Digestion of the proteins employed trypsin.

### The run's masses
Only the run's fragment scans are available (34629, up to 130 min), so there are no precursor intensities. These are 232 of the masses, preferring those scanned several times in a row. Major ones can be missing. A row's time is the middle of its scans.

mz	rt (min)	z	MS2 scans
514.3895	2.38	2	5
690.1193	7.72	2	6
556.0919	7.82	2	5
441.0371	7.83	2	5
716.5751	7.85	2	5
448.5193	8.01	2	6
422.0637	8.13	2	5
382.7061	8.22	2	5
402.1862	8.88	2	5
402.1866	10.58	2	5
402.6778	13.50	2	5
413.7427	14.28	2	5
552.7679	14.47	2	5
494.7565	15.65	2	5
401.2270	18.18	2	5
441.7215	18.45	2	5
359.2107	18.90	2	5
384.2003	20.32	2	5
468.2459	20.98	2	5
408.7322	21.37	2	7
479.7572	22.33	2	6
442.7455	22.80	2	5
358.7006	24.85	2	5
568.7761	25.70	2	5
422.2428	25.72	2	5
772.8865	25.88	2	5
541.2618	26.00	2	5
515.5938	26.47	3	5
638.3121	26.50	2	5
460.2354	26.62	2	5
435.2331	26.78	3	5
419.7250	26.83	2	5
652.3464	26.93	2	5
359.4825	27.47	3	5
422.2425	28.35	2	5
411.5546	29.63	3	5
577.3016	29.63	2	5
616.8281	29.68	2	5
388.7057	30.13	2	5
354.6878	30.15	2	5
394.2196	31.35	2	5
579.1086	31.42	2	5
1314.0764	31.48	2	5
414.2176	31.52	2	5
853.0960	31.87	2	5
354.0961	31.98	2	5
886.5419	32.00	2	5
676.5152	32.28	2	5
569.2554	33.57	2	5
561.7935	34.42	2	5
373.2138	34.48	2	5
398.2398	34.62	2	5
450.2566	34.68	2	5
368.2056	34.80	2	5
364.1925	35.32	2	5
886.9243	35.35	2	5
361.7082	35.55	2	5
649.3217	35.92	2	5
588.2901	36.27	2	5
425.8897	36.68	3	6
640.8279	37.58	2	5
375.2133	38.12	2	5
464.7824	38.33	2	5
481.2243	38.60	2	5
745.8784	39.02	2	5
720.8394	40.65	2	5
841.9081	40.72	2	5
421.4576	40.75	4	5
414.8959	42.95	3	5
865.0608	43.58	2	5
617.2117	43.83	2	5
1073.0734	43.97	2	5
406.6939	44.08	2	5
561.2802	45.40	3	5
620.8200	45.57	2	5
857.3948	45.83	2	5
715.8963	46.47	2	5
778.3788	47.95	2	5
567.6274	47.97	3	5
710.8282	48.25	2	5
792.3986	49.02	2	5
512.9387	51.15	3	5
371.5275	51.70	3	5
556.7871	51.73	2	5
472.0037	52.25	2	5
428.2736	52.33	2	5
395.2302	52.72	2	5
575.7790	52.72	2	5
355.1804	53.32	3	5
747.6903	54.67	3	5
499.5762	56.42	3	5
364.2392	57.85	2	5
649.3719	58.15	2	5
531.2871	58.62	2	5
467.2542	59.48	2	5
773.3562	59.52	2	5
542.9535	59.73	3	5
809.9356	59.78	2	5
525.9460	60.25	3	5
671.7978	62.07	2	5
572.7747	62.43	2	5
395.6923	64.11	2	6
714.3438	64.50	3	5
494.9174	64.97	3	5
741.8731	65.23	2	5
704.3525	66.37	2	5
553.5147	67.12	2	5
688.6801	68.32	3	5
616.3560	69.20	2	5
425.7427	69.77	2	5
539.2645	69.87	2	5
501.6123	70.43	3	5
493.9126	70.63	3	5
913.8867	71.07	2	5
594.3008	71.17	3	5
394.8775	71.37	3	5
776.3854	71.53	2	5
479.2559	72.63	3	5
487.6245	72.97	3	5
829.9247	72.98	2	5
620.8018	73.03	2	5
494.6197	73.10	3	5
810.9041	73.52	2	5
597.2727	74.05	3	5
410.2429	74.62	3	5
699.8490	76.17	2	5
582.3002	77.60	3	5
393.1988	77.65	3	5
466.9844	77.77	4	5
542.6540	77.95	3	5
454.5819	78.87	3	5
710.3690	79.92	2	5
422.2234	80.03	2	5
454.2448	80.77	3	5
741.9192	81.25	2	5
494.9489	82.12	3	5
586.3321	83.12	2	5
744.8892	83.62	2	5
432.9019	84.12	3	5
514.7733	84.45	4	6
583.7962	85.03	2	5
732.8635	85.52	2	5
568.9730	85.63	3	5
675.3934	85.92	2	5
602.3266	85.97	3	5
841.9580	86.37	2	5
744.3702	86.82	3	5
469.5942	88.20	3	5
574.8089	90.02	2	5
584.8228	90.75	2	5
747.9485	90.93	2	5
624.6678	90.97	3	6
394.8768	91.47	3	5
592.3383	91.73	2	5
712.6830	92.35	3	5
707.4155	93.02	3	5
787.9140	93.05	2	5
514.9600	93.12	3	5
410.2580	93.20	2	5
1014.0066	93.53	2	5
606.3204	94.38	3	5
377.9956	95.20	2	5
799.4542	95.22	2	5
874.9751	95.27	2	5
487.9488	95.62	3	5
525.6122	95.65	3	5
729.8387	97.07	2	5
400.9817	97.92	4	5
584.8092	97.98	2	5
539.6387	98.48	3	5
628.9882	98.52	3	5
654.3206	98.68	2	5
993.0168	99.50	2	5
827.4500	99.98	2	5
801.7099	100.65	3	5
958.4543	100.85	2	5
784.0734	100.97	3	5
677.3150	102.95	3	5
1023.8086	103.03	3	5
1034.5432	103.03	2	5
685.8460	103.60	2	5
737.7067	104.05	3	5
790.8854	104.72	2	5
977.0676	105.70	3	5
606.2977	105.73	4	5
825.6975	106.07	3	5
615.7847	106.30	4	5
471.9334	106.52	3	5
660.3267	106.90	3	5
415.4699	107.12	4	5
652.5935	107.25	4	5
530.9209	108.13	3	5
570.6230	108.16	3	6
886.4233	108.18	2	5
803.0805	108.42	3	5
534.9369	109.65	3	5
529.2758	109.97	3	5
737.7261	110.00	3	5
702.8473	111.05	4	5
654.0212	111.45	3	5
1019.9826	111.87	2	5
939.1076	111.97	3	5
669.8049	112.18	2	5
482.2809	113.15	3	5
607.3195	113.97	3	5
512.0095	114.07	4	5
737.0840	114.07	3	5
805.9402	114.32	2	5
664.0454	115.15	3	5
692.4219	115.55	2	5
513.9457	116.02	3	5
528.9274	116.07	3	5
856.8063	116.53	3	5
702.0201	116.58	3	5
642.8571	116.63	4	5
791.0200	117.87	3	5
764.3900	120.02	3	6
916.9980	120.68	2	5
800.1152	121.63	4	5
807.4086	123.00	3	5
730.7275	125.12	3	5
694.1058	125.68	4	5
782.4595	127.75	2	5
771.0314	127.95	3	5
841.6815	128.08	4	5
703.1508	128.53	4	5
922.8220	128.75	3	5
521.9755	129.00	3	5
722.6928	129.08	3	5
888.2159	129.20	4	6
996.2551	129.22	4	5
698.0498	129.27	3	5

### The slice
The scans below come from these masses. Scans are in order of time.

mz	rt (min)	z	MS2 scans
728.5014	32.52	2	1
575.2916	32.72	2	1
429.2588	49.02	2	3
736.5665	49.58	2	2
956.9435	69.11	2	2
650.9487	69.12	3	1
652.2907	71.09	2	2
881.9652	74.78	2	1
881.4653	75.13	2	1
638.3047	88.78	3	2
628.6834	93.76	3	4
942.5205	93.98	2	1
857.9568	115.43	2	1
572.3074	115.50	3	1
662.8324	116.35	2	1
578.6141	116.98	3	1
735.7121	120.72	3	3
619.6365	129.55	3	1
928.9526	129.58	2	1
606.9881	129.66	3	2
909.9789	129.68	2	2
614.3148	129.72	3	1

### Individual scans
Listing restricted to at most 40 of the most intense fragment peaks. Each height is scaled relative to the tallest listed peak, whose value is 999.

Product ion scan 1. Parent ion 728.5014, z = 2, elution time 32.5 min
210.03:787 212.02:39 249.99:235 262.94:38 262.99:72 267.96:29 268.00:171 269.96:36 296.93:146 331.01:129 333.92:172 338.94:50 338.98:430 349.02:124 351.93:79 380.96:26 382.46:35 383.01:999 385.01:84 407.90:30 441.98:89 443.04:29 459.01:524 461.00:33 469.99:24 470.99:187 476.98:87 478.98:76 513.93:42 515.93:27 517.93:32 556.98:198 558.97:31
Ion assignments: no ion series assigned
Call: none found

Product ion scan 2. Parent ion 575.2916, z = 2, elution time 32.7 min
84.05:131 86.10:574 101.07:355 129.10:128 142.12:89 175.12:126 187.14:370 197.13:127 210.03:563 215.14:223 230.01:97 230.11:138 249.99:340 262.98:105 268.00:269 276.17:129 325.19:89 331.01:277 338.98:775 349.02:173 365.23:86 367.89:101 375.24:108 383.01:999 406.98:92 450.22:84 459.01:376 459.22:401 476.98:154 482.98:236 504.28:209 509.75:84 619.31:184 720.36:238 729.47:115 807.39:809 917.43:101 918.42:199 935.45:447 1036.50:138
Ion assignments: 84.05 (immonium E-H2O), 86.10 (immonium L/I), 101.07 (immonium Q), 175.12 (y1), 187.14 (a2), 197.13 (b2-H2O), 215.14 (b2), 230.11 (int. TQ), 276.17 (y2), 325.19 (b3-H2O), 375.24 (y3), 459.22 (y8-H2O(2+)), 504.28 (y4), 509.75 (y9-H2O(2+)), 619.31 (y5), 720.36 (y6), 807.39 (y7), 917.43 (y8-H2O), 918.42 (y8-NH3), 935.45 (y8), 1036.50 (y9)
Call: LTQSTDEVTR (high)

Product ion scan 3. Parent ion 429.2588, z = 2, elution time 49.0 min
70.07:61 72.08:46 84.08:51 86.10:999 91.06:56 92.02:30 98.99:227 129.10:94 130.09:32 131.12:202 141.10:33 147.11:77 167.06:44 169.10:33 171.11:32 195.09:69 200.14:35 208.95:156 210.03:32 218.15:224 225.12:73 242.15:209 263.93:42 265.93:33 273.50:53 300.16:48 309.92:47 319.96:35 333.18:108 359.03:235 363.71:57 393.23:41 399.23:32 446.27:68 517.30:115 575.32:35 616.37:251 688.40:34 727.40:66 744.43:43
Ion assignments: 72.08 (immonium V), 84.08 (immonium K-NH3), 86.10 (immonium L/I), 129.10 (y1-H2O), 130.09 (y1-NH3), 147.11 (y1), 171.11 (int. VA), 200.14 (y2-H2O), 218.15 (y2), 225.12 (b2-NH3), 242.15 (b2), 300.16 (int. AID), 333.18 (y3), 363.71 (y7-H2O(2+)), 399.23 (int. VAID), 446.27 (y4), 517.30 (y5), 616.37 (y6), 727.40 (y7-NH3), 744.43 (y7)
Call: IQVAIDAK (high)

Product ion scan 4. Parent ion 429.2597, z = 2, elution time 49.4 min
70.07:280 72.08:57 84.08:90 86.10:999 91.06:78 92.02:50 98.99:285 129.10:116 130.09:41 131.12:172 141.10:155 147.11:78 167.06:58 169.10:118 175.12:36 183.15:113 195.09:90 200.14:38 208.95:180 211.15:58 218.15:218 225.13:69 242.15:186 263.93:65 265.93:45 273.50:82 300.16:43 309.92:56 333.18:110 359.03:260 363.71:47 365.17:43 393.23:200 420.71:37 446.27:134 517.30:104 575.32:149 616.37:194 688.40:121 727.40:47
Same precursor as scan 3 and at about the same time. Shared peaks include that scan's b2, y1, y2, y3, y5 and y6.
Ion assignments: 72.08 (immonium V), 84.08 (immonium K-NH3), 86.10 (immonium L/I), 129.10 (y1-H2O), 130.09 (y1-NH3), 147.11 (y1), 200.14 (y2-H2O), 218.15 (y2), 225.13 (b2-NH3), 242.15 (b2), 300.16 (int. AID), 333.18 (y3), 363.71 (y7-H2O(2+)), 517.30 (y5), 616.37 (y6), 727.40 (y7-NH3)
Call: IQVAIDAK (high)

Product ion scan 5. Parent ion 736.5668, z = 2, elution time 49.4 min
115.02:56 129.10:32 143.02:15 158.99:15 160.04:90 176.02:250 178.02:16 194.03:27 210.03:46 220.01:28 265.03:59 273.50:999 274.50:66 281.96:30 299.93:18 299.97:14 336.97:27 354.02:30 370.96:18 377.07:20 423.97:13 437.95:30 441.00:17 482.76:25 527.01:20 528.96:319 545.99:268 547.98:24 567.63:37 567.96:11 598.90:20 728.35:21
Ion assignments: no ion series assigned
Call: not identified

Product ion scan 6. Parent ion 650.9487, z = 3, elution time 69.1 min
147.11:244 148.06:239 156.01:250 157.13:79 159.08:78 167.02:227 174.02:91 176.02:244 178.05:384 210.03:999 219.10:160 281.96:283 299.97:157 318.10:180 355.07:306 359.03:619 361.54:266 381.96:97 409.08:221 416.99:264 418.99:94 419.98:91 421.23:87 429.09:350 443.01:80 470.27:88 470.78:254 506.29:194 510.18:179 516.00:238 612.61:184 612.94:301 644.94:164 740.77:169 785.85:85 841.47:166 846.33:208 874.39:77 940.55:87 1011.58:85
Ion assignments: 147.11 (y1), 159.08 (a2), 510.18 (b10(2+)), 612.61 (y18(3+)), 612.94 (y18(3+) isotope), 644.94 (p-H2O(3+)), 740.77 (b15(2+)), 785.85 (y15(2+)), 846.33 (b17(2+)), 874.39 (y17-NH3(2+))
Call: DAGHNTNVGDEGGFAPNLK with a potassium ion in place of a proton (+37.956 Da) (unlocalised) (very low)

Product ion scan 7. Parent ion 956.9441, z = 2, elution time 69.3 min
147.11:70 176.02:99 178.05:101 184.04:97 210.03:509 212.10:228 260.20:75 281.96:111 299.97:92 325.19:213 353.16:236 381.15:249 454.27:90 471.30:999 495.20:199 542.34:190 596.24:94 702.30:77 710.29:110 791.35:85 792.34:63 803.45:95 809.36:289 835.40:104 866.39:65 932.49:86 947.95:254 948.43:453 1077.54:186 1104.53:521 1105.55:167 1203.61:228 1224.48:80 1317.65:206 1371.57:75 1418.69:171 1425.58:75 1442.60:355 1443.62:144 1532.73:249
Ion assignments: 147.11 (y1), 212.10 (int. PN), 260.20 (y2), 325.19 (int. PNL), 353.16 (a4), 381.15 (b4), 454.27 (y4-NH3), 471.30 (y4), 495.20 (b5), 542.34 (y5), 596.24 (b6), 710.29 (b7), 791.35 (b8-H2O), 792.34 (b8-NH3), 803.45 (y8), 809.36 (b8), 835.40 (y16(2+)), 866.39 (b9), 932.49 (y9), 947.95 (p-H2O(2+)), 948.43 (p-NH3(2+)), 1104.53 (y11), 1203.61 (y12), 1224.48 (b13), 1317.65 (y13), 1371.57 (b14), 1418.69 (y14), 1425.58 (b15-NH3), 1442.60 (b15), 1532.73 (y15)
Call: DAGHNTNVGDEGGFAPNLK (high)

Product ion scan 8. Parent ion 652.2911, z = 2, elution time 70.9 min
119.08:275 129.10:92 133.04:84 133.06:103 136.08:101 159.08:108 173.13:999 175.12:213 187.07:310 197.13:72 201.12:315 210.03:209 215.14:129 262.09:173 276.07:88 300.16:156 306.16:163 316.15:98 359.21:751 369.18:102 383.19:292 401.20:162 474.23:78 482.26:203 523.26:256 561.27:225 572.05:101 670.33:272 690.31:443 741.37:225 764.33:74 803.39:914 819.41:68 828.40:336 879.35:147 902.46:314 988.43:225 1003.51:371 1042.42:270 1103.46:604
Ion assignments: 133.04 (immonium C(cam)), 136.08 (immonium Y), 173.13 (a2), 175.12 (y1), 201.12 (b2), 316.15 (b3), 523.26 (y4), 670.33 (y5), 741.37 (y6), 828.40 (y7), 988.43 (y8), 1103.46 (y9)
Call: SIDC[+57.0215]SAFGYQR (high)
Another precursor seems to contribute: GEITVLESDPSR, charge 2, m/z 651.83; its peaks: 187.07 (b2), 300.16 (b3), 359.21 (y3), 401.20 (b4), 474.23 (y4), 561.27 (y5), 690.31 (y6), 803.39 (y7), 902.46 (y8), 1003.51 (y9)

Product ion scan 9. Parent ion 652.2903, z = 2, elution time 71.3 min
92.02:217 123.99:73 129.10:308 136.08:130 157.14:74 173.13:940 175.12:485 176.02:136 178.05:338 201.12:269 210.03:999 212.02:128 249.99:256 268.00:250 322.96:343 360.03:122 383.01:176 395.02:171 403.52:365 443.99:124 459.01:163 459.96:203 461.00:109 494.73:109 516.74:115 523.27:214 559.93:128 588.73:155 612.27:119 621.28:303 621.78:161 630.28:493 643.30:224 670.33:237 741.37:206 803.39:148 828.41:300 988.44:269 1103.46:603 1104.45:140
Same precursor as scan 8 and at about the same time. Shared peaks include that scan's b2, y1, y4, y5, y6, y7, y8 and y9.
Ion assignments: 136.08 (immonium Y), 173.13 (a2), 175.12 (y1), 201.12 (b2), 494.73 (y8(2+)), 523.27 (y4), 643.30 (p-H2O(2+)), 670.33 (y5), 741.37 (y6), 828.41 (y7), 988.44 (y8), 1103.46 (y9)
Call: SIDC[+57.0215]SAFGYQR (high)

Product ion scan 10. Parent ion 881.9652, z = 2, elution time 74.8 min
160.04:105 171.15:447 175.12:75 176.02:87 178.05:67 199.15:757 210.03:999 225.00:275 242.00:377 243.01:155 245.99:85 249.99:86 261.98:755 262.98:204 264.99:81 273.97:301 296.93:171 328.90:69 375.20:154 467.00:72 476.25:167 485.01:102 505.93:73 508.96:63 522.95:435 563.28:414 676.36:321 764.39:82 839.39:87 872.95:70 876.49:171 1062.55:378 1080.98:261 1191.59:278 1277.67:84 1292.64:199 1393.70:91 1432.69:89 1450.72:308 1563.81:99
Ion assignments: 171.15 (a2), 199.15 (b2), 375.20 (y3), 476.25 (y4), 563.28 (y5), 676.36 (y6), 872.95 (p-NH3(2+)), 876.49 (y8), 1062.55 (y10), 1191.59 (y11), 1292.64 (y12), 1393.70 (y13), 1432.69 (y14-H2O), 1450.72 (y14), 1563.81 (y15)
Call: VVIGTTEGETVLSTNNK picked at isotope +1 (high)

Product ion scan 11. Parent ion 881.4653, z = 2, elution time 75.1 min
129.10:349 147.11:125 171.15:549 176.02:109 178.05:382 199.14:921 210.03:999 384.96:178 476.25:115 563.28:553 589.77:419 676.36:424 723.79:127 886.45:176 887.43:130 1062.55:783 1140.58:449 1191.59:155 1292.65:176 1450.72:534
Ion assignments: 129.10 (y1-H2O), 147.11 (y1), 171.15 (a2), 199.14 (b2), 476.25 (y4), 563.28 (y5), 676.36 (y6), 886.45 (b9), 1062.55 (y10), 1191.59 (y11), 1292.65 (y12), 1450.72 (y14)
Call: VVIGTTEGETVLSTNNK (high)

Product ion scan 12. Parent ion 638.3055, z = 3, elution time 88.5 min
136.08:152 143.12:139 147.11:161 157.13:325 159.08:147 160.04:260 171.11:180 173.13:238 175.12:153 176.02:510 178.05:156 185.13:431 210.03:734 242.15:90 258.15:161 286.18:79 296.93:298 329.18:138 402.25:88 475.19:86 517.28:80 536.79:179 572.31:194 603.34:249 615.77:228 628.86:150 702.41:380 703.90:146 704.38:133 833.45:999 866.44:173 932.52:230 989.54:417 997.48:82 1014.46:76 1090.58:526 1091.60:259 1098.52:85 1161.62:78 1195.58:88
Ion assignments: 136.08 (immonium Y), 173.13 (a2), 175.12 (y1), 402.25 (y3), 517.28 (y4), 866.44 (y7), 997.48 (y8), 1098.52 (y9), 1195.58 (y10)
Call: SIHDQHPTMSYVDLNR (fairly high)

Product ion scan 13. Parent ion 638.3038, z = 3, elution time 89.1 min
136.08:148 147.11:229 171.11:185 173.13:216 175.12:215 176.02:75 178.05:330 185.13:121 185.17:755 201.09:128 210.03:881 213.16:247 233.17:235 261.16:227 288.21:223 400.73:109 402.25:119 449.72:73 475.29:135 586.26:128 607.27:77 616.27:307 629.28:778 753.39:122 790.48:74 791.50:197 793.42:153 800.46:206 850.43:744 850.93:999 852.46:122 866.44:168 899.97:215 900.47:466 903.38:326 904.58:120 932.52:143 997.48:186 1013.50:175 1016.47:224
Same precursor as scan 12. Shared peaks include that scan's y1, y3, y7 and y8.
Ion assignments: 136.08 (immonium Y), 173.13 (a2), 175.12 (y1), 402.25 (y3), 449.72 (b8-H2O(2+)), 866.44 (y7), 997.48 (y8)
Call: SIHDQHPTMSYVDLNR (fairly high)

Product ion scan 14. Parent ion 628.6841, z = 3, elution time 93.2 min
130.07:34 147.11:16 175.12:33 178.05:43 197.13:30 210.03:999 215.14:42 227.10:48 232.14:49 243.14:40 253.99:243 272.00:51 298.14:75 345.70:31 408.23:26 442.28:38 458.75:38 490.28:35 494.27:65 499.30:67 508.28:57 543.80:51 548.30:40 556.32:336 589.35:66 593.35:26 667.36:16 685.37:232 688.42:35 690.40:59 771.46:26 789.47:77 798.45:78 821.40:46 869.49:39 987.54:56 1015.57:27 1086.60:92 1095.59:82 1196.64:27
Ion assignments: 175.12 (y1), 197.13 (b2), 215.14 (int. LE-CO), 227.10 (int. PE), 232.14 (y2), 243.14 (int. LE), 298.14 (int. PEA), 442.28 (y4), 490.28 (int. PAAIH), 499.30 (y5), 508.28 (b10(2+)), 543.80 (b11(2+)), 548.30 (y11(2+)), 556.32 (y6), 589.35 (b6), 667.36 (y7-H2O), 685.37 (y7), 688.42 (b7), 771.46 (b8-H2O), 789.47 (b8), 798.45 (y8), 869.49 (y9), 1015.57 (b10), 1086.60 (b11), 1095.59 (y11), 1196.64 (y12)
Call: VPAAIHVTPEALEGGPIGR (high)

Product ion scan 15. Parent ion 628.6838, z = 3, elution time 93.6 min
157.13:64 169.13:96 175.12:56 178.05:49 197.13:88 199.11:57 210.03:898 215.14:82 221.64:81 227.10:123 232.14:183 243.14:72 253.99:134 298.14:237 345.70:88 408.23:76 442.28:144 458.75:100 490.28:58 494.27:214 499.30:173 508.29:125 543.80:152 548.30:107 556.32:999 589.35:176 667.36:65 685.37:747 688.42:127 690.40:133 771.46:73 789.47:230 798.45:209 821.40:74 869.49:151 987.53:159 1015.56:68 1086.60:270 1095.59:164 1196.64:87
Same precursor as scan 14 and at about the same time. Shared peaks include that scan's y5, y6, y7, y8, y9, y11, y11(2+) and y12.
Ion assignments: 169.13 (a2), 175.12 (y1), 197.13 (b2), 199.11 (int. TP), 215.14 (int. LE-CO), 221.64 (y4(2+)), 227.10 (int. PE), 232.14 (y2), 243.14 (int. LE), 298.14 (int. PEA), 442.28 (y4), 490.28 (int. PAAIH), 499.30 (y5), 508.29 (b10(2+)), 543.80 (b11(2+)), 548.30 (y11(2+)), 556.32 (y6), 589.35 (b6), 667.36 (y7-H2O), 685.37 (y7), 688.42 (b7), 771.46 (b8-H2O), 789.47 (b8), 798.45 (y8), 869.49 (y9), 1015.56 (b10), 1086.60 (b11), 1095.59 (y11), 1196.64 (y12)
Call: VPAAIHVTPEALEGGPIGR (high)

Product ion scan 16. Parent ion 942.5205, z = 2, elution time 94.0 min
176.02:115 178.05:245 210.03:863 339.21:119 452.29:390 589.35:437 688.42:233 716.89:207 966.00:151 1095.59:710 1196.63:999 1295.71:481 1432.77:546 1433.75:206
Same neutral mass as scan 15, in a different charge state and at about the same time. Shared peaks include that scan's b6, b7, y11 and y12.
Ion assignments: 339.21 (b4), 452.29 (b5), 589.35 (b6), 688.42 (b7), 716.89 (y14(2+)), 1095.59 (y11), 1196.63 (y12), 1295.71 (y13), 1432.77 (y14)
Call: VPAAIHVTPEALEGGPIGR (fairly high)

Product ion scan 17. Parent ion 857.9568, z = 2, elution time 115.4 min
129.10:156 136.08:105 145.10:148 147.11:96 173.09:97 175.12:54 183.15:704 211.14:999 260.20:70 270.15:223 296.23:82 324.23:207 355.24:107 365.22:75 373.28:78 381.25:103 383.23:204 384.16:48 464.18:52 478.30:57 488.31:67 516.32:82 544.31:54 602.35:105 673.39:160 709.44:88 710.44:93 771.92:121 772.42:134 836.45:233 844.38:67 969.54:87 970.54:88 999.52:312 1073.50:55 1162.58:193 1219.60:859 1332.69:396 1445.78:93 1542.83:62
Ion assignments: 129.10 (y1-H2O), 136.08 (immonium Y), 145.10 (a2), 147.11 (y1), 173.09 (b2), 183.15 (int. PL-CO), 211.14 (int. PL), 260.20 (y2), 270.15 (b3), 324.23 (int. PLI), 355.24 (a4), 365.22 (b4-H2O), 373.28 (y3), 381.25 (int. PLIG), 383.23 (b4), 384.16 (int. GYY), 464.18 (int. YAND), 478.30 (b5-H2O), 488.31 (y4), 544.31 (int. PLIGY), 602.35 (y5), 673.39 (y6), 771.92 (y13(2+)), 772.42 (y13(2+) isotope), 836.45 (y7), 999.52 (y8), 1162.58 (y9), 1219.60 (y10), 1332.69 (y11), 1445.78 (y12), 1542.83 (y13)
Call: TAPLIGYYYANDLLK (high)

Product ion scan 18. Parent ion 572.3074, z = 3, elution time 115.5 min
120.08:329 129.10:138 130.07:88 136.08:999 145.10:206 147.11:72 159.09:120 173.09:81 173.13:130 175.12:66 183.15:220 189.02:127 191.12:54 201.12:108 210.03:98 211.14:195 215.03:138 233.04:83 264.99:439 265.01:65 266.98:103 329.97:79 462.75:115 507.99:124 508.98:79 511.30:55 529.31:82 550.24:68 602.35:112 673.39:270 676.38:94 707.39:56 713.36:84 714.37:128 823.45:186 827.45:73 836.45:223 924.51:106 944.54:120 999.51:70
The same neutral mass as scan 17, at another charge and at about the same time. Recurring here: that scan's b2, y1, y5, y6, y7 and y8.
Ion assignments: 129.10 (y1-H2O), 136.08 (immonium Y), 145.10 (a2), 147.11 (y1), 173.09 (b2), 602.35 (y5), 673.39 (y6), 836.45 (y7), 999.51 (y8)
Call: TAPLIGYYYANDLLK (fairly high)

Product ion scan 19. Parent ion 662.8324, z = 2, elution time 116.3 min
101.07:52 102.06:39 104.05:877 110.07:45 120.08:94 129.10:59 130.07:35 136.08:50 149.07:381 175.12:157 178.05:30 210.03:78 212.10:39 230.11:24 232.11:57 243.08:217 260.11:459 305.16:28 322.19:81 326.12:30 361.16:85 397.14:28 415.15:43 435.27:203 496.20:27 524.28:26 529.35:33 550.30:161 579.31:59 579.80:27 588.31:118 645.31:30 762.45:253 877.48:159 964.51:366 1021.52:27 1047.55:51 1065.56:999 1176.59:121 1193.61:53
Ion assignments: 101.07 (immonium Q), 104.05 (immonium M), 120.08 (immonium F), 175.12 (y1), 212.10 (int. QT-H2O), 230.11 (int. QT), 232.11 (a2), 243.08 (b2-NH3), 260.11 (b2), 305.16 (y2-NH3), 322.19 (y2), 361.16 (b3), 435.27 (y3), 524.28 (y9-H2O(2+)), 550.30 (y4), 588.31 (y10-H2O(2+)), 762.45 (y6), 877.48 (y7), 964.51 (y8), 1047.55 (y9-H2O), 1065.56 (y9), 1176.59 (y10-NH3), 1193.61 (y10)
Call: MQTSDVLDIFR (high)

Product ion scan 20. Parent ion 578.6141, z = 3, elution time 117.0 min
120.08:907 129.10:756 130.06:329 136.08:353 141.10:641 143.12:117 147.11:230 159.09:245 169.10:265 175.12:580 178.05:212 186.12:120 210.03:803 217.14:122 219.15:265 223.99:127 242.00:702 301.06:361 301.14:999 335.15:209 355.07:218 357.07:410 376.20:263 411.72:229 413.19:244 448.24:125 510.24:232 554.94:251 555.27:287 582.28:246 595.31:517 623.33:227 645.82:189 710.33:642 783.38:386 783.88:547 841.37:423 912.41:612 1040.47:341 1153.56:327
Ion assignments: 120.08 (immonium F), 141.10 (a2), 169.10 (b2), 175.12 (y1), 335.15 (y2), 411.72 (b8(2+)), 413.19 (int. GFAH), 448.24 (y3), 510.24 (int. PGFAH), 554.94 (y14(3+)), 555.27 (y14(3+) isotope), 595.31 (y4), 623.33 (int. PGFAHL), 645.82 (y10(2+)), 710.33 (y5), 783.38 (y13(2+)), 783.88 (y13(2+) isotope), 841.37 (y6), 912.41 (y7), 1040.47 (y8), 1153.56 (y9)
Call: APGFAHLQAMDFLC[+57.0215]R (high)

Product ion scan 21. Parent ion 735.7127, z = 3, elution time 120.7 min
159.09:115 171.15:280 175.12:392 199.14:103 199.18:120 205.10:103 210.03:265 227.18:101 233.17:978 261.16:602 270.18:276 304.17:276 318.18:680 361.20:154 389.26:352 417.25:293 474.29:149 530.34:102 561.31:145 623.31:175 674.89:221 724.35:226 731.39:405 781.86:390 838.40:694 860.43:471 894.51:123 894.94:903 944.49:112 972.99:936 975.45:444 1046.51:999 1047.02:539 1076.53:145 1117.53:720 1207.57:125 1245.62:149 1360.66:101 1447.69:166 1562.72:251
Ion assignments: 159.09 (immonium W), 175.12 (y1), 199.18 (int. LL-CO), 205.10 (int. FG), 227.18 (int. LL), 233.17 (a2), 261.16 (b2), 270.18 (int. GVL), 304.17 (int. FGV), 318.18 (b3), 361.20 (y2), 389.26 (a4), 417.25 (b4), 474.29 (y3), 530.34 (b5), 623.31 (y11(2+)), 724.35 (y13(2+)), 731.39 (y6), 781.86 (y14(2+)), 838.40 (y15(2+)), 860.43 (y7), 894.94 (y16(2+)), 944.49 (y17(2+)), 972.99 (y18(2+)), 975.45 (y8), 1046.51 (y9), 1117.53 (y10), 1245.62 (y11), 1360.66 (y12), 1447.69 (y13), 1562.72 (y14)
Call: IFGVLLDSDKAADEGAEIWR (high)

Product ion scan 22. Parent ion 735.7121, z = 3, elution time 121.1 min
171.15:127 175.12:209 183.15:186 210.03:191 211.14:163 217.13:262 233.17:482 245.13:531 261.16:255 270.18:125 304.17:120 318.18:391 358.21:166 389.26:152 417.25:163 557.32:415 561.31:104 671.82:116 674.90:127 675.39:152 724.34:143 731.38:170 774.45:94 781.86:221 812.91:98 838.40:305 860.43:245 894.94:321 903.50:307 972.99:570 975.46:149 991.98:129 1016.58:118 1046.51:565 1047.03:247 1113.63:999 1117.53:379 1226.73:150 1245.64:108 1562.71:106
The same precursor as scan 21 and at about the same time. The peaks in common include scan 21's y10, y11, y13(2+), y14, y14(2+), y15(2+), y16(2+) and y18(2+).
Ion assignments: 175.12 (y1), 233.17 (a2), 261.16 (b2), 270.18 (int. GVL), 304.17 (int. FGV), 318.18 (b3), 389.26 (a4), 417.25 (b4), 671.82 (y12-H2O(2+)), 724.34 (y13(2+)), 731.38 (y6), 781.86 (y14(2+)), 838.40 (y15(2+)), 860.43 (y7), 894.94 (y16(2+)), 972.99 (y18(2+)), 975.46 (y8), 1046.51 (y9), 1117.53 (y10), 1245.64 (y11), 1562.71 (y14)
Call: IFGVLLDSDKAADEGAEIWR (high)

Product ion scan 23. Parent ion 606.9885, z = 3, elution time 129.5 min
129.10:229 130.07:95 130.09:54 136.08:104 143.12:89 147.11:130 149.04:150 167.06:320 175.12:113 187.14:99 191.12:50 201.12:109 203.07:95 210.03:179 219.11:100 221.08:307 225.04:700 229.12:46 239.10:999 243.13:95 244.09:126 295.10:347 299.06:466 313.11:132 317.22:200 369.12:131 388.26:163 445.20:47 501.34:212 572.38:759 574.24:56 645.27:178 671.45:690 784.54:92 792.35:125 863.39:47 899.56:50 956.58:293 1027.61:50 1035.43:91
Ion assignments: 129.10 (y1-H2O), 130.09 (y1-NH3), 147.11 (y1), 191.12 (int. AF-CO), 201.12 (int. DI-CO), 203.07 (b2), 219.11 (int. AF), 229.12 (int. DI), 243.13 (int. IE), 244.09 (int. AGD), 317.22 (y3), 388.26 (y4), 445.20 (b4), 501.34 (y5), 572.38 (y6), 574.24 (b5), 645.27 (b6), 671.45 (y7), 784.54 (y8), 792.35 (b7), 863.39 (b8), 899.56 (y9), 956.58 (y10), 1027.61 (y11), 1035.43 (b10)
Call: SDIEEAFAGDIVALAGLK (high)

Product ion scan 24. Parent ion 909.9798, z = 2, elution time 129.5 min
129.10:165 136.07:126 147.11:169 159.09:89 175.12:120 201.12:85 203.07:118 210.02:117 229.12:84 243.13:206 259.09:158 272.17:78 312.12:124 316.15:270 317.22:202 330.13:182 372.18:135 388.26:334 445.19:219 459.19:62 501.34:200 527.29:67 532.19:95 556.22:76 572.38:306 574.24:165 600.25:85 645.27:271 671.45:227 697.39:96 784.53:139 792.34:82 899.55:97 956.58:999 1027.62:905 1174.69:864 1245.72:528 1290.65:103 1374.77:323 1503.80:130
Same neutral mass as scan 23, at another charge and at about the same time. Shared peaks include scan 23's y4, y5, y6, y7, y8, y9, y10 and y11.
Ion assignments: 129.10 (y1-H2O), 147.11 (y1), 201.12 (int. DI-CO), 203.07 (b2), 229.12 (int. DI), 243.13 (int. IE), 259.09 (int. EE), 312.12 (int. EEA-H2O), 316.15 (b3), 317.22 (y3), 330.13 (int. EEA), 372.18 (int. IEE), 388.26 (y4), 445.19 (b4), 501.34 (y5), 556.22 (b5-H2O), 572.38 (y6), 574.24 (b5), 645.27 (b6), 671.45 (y7), 784.53 (y8), 792.34 (b7), 899.55 (y9), 956.58 (y10), 1027.62 (y11), 1174.69 (y12), 1245.72 (y13), 1374.77 (y14), 1503.80 (y15)
Call: SDIEEAFAGDIVALAGLK (high)

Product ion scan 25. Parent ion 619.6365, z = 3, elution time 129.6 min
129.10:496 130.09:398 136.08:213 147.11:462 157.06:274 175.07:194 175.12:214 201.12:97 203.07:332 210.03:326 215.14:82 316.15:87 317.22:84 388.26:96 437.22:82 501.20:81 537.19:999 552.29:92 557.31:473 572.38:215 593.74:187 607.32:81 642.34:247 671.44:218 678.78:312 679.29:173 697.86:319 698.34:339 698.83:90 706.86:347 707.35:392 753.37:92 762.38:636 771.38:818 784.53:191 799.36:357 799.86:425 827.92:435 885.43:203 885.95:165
Compared with scan 24, this peptide measures about 37.94 Da heavier. The peaks in common include that scan's b2, b3, y1, y3, y4, y6, y7 and y8.
Ion assignments: 129.10 (y1-H2O), 130.09 (y1-NH3), 147.11 (y1), 175.07 (a2), 203.07 (b2), 316.15 (b3), 317.22 (y3), 388.26 (y4), 552.29 (y16(3+)), 572.38 (y6), 642.34 (y13(2+)), 671.44 (y7), 697.86 (y14-H2O(2+)), 698.34 (y14-NH3(2+)), 706.86 (y14(2+)), 762.38 (y15-H2O(2+)), 771.38 (y15(2+)), 784.53 (y8), 827.92 (y16(2+)), 885.43 (y17(2+))
Call: SDIEEAFAGDIVALAGLK, carrying a calcium ion in place of two protons (+37.947 Da) at an undetermined site (fairly high)

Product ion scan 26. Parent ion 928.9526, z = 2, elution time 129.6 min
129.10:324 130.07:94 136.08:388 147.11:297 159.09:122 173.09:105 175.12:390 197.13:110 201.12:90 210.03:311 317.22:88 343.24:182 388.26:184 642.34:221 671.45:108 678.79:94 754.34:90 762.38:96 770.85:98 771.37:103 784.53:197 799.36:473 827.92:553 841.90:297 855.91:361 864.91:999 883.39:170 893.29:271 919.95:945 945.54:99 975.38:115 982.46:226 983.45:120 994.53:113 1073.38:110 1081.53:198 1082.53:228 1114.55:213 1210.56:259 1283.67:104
The same neutral mass as scan 25, at another charge and at about the same time. Shared peaks include that scan's y1, y3, y4, y7, y8, y13(2+) and y16(2+).
Ion assignments: 129.10 (y1-H2O), 147.11 (y1), 317.22 (y3), 388.26 (y4), 642.34 (y13(2+)), 671.45 (y7), 762.38 (y15-H2O(2+)), 784.53 (y8), 827.92 (y16(2+)), 919.95 (p-H2O(2+)), 994.53 (y10), 1073.38 (b10), 1283.67 (y13)
Call: SDIEEAFAGDIVALAGLK with a calcium ion in place of two protons (+37.947 Da) (unlocalised) (fairly high)

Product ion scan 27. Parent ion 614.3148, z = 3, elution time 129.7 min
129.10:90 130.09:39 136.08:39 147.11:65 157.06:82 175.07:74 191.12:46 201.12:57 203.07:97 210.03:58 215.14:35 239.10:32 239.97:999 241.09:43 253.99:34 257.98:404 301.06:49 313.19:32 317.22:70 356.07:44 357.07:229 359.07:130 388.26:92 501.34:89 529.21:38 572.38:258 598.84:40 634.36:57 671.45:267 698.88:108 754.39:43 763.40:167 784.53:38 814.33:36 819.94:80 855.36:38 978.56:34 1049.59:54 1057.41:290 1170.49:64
Against scan 24, this peptide measures about 21.98 Da heavier. Recurring here: that scan's b2, y1, y3, y4, y5, y6, y7 and y8. Moved by the same mass: scan 24's y10 to 978.56, y11 to 1049.59.
Ion assignments: 129.10 (y1-H2O), 130.09 (y1-NH3), 147.11 (y1), 175.07 (a2), 203.07 (b2), 313.19 (int. ALAG), 317.22 (y3), 388.26 (y4), 501.34 (y5), 572.38 (y6), 598.84 (y12(2+)), 634.36 (y13(2+)), 671.45 (y7), 698.88 (y14(2+)), 754.39 (y15-H2O(2+)), 763.40 (y15(2+)), 784.53 (y8), 819.94 (y16(2+)), 978.56 (y10), 1049.59 (y11), 1057.41 (b10), 1170.49 (b11)
Call: SDIEEAFAGDIVALAGLK and a sodium ion in place of a proton (+21.982 Da), position not fixed by the fragments (fairly high)

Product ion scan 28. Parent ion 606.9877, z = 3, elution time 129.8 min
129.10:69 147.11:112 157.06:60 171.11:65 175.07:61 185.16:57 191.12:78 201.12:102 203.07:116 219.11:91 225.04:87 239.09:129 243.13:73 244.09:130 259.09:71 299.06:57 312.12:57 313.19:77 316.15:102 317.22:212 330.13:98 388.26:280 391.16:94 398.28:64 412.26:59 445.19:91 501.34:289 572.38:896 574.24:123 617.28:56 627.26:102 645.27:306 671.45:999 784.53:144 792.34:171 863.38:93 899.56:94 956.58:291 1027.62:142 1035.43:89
The same precursor as scan 23 and at about the same time. Shared peaks include scan 23's y4, y5, y6, y7, y8, y9, y10 and y11.
Ion assignments: 129.10 (y1-H2O), 147.11 (y1), 171.11 (int. VA), 175.07 (a2), 191.12 (int. AF-CO), 203.07 (b2), 219.11 (int. AF), 243.13 (int. IE), 244.09 (int. AGD), 259.09 (int. EE), 312.12 (int. EEA-H2O), 313.19 (int. ALAG), 316.15 (b3), 317.22 (y3), 330.13 (int. EEA), 388.26 (y4), 391.16 (int. FAGD), 445.19 (b4), 501.34 (y5), 572.38 (y6), 574.24 (b5), 617.28 (a6), 627.26 (b6-H2O), 645.27 (b6), 671.45 (y7), 784.53 (y8), 792.34 (b7), 863.38 (b8), 899.56 (y9), 956.58 (y10), 1027.62 (y11), 1035.43 (b10)
Call: SDIEEAFAGDIVALAGLK (high)

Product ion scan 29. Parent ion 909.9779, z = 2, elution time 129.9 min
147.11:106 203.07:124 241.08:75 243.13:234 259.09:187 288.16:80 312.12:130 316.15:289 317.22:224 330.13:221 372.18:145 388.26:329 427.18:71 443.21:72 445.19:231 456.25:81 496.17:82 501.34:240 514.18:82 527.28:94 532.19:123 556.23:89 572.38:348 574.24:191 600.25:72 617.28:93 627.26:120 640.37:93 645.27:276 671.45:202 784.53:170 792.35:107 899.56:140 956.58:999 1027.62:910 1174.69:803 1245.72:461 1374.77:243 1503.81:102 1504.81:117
Same neutral mass as scan 28, in a different charge state and at about the same time. Shared peaks include that scan's y4, y5, y6, y7, y8, y9, y10 and y11.
Ion assignments: 147.11 (y1), 203.07 (b2), 241.08 (int. EE-H2O), 243.13 (int. IE), 259.09 (int. EE), 288.16 (a3), 312.12 (int. EEA-H2O), 316.15 (b3), 317.22 (y3), 330.13 (int. EEA), 372.18 (int. IEE), 388.26 (y4), 427.18 (b4-H2O), 443.21 (int. IEEA), 445.19 (b4), 501.34 (y5), 556.23 (b5-H2O), 572.38 (y6), 574.24 (b5), 617.28 (a6), 627.26 (b6-H2O), 645.27 (b6), 671.45 (y7), 784.53 (y8), 792.35 (b7), 899.56 (y9), 956.58 (y10), 1027.62 (y11), 1174.69 (y12), 1245.72 (y13), 1374.77 (y14), 1503.81 (y15), 1504.81 (y15 isotope)
Call: SDIEEAFAGDIVALAGLK (high)

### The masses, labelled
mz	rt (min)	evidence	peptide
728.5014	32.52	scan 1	unassigned
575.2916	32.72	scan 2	LTQSTDEVTR
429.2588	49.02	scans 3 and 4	IQVAIDAK
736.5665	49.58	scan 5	unassigned
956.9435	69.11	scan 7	DAGHNTNVGDEGGFAPNLK
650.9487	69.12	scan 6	DAGHNTNVGDEGGFAPNLK with a potassium ion in place of a proton (+37.956 Da); the site is not settled (only a guess)
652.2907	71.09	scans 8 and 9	SIDC[+57.0215]SAFGYQR
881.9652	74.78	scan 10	VVIGTTEGETVLSTNNK picked at isotope +1
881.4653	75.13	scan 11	VVIGTTEGETVLSTNNK
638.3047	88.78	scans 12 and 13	SIHDQHPTMSYVDLNR
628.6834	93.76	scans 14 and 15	VPAAIHVTPEALEGGPIGR
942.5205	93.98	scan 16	VPAAIHVTPEALEGGPIGR
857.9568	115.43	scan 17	TAPLIGYYYANDLLK
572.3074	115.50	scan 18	TAPLIGYYYANDLLK
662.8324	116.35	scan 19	MQTSDVLDIFR
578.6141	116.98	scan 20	APGFAHLQAMDFLC[+57.0215]R
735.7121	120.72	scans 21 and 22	IFGVLLDSDKAADEGAEIWR
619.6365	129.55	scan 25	SDIEEAFAGDIVALAGLK + a calcium ion in place of two protons (+37.947 Da) (site open)
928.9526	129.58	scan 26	SDIEEAFAGDIVALAGLK, carrying a calcium ion in place of two protons (+37.947 Da) at an undetermined site
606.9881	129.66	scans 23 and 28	SDIEEAFAGDIVALAGLK
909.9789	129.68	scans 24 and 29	SDIEEAFAGDIVALAGLK
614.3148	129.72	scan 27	SDIEEAFAGDIVALAGLK with a sodium ion in place of a proton (+21.982 Da); the site is not settled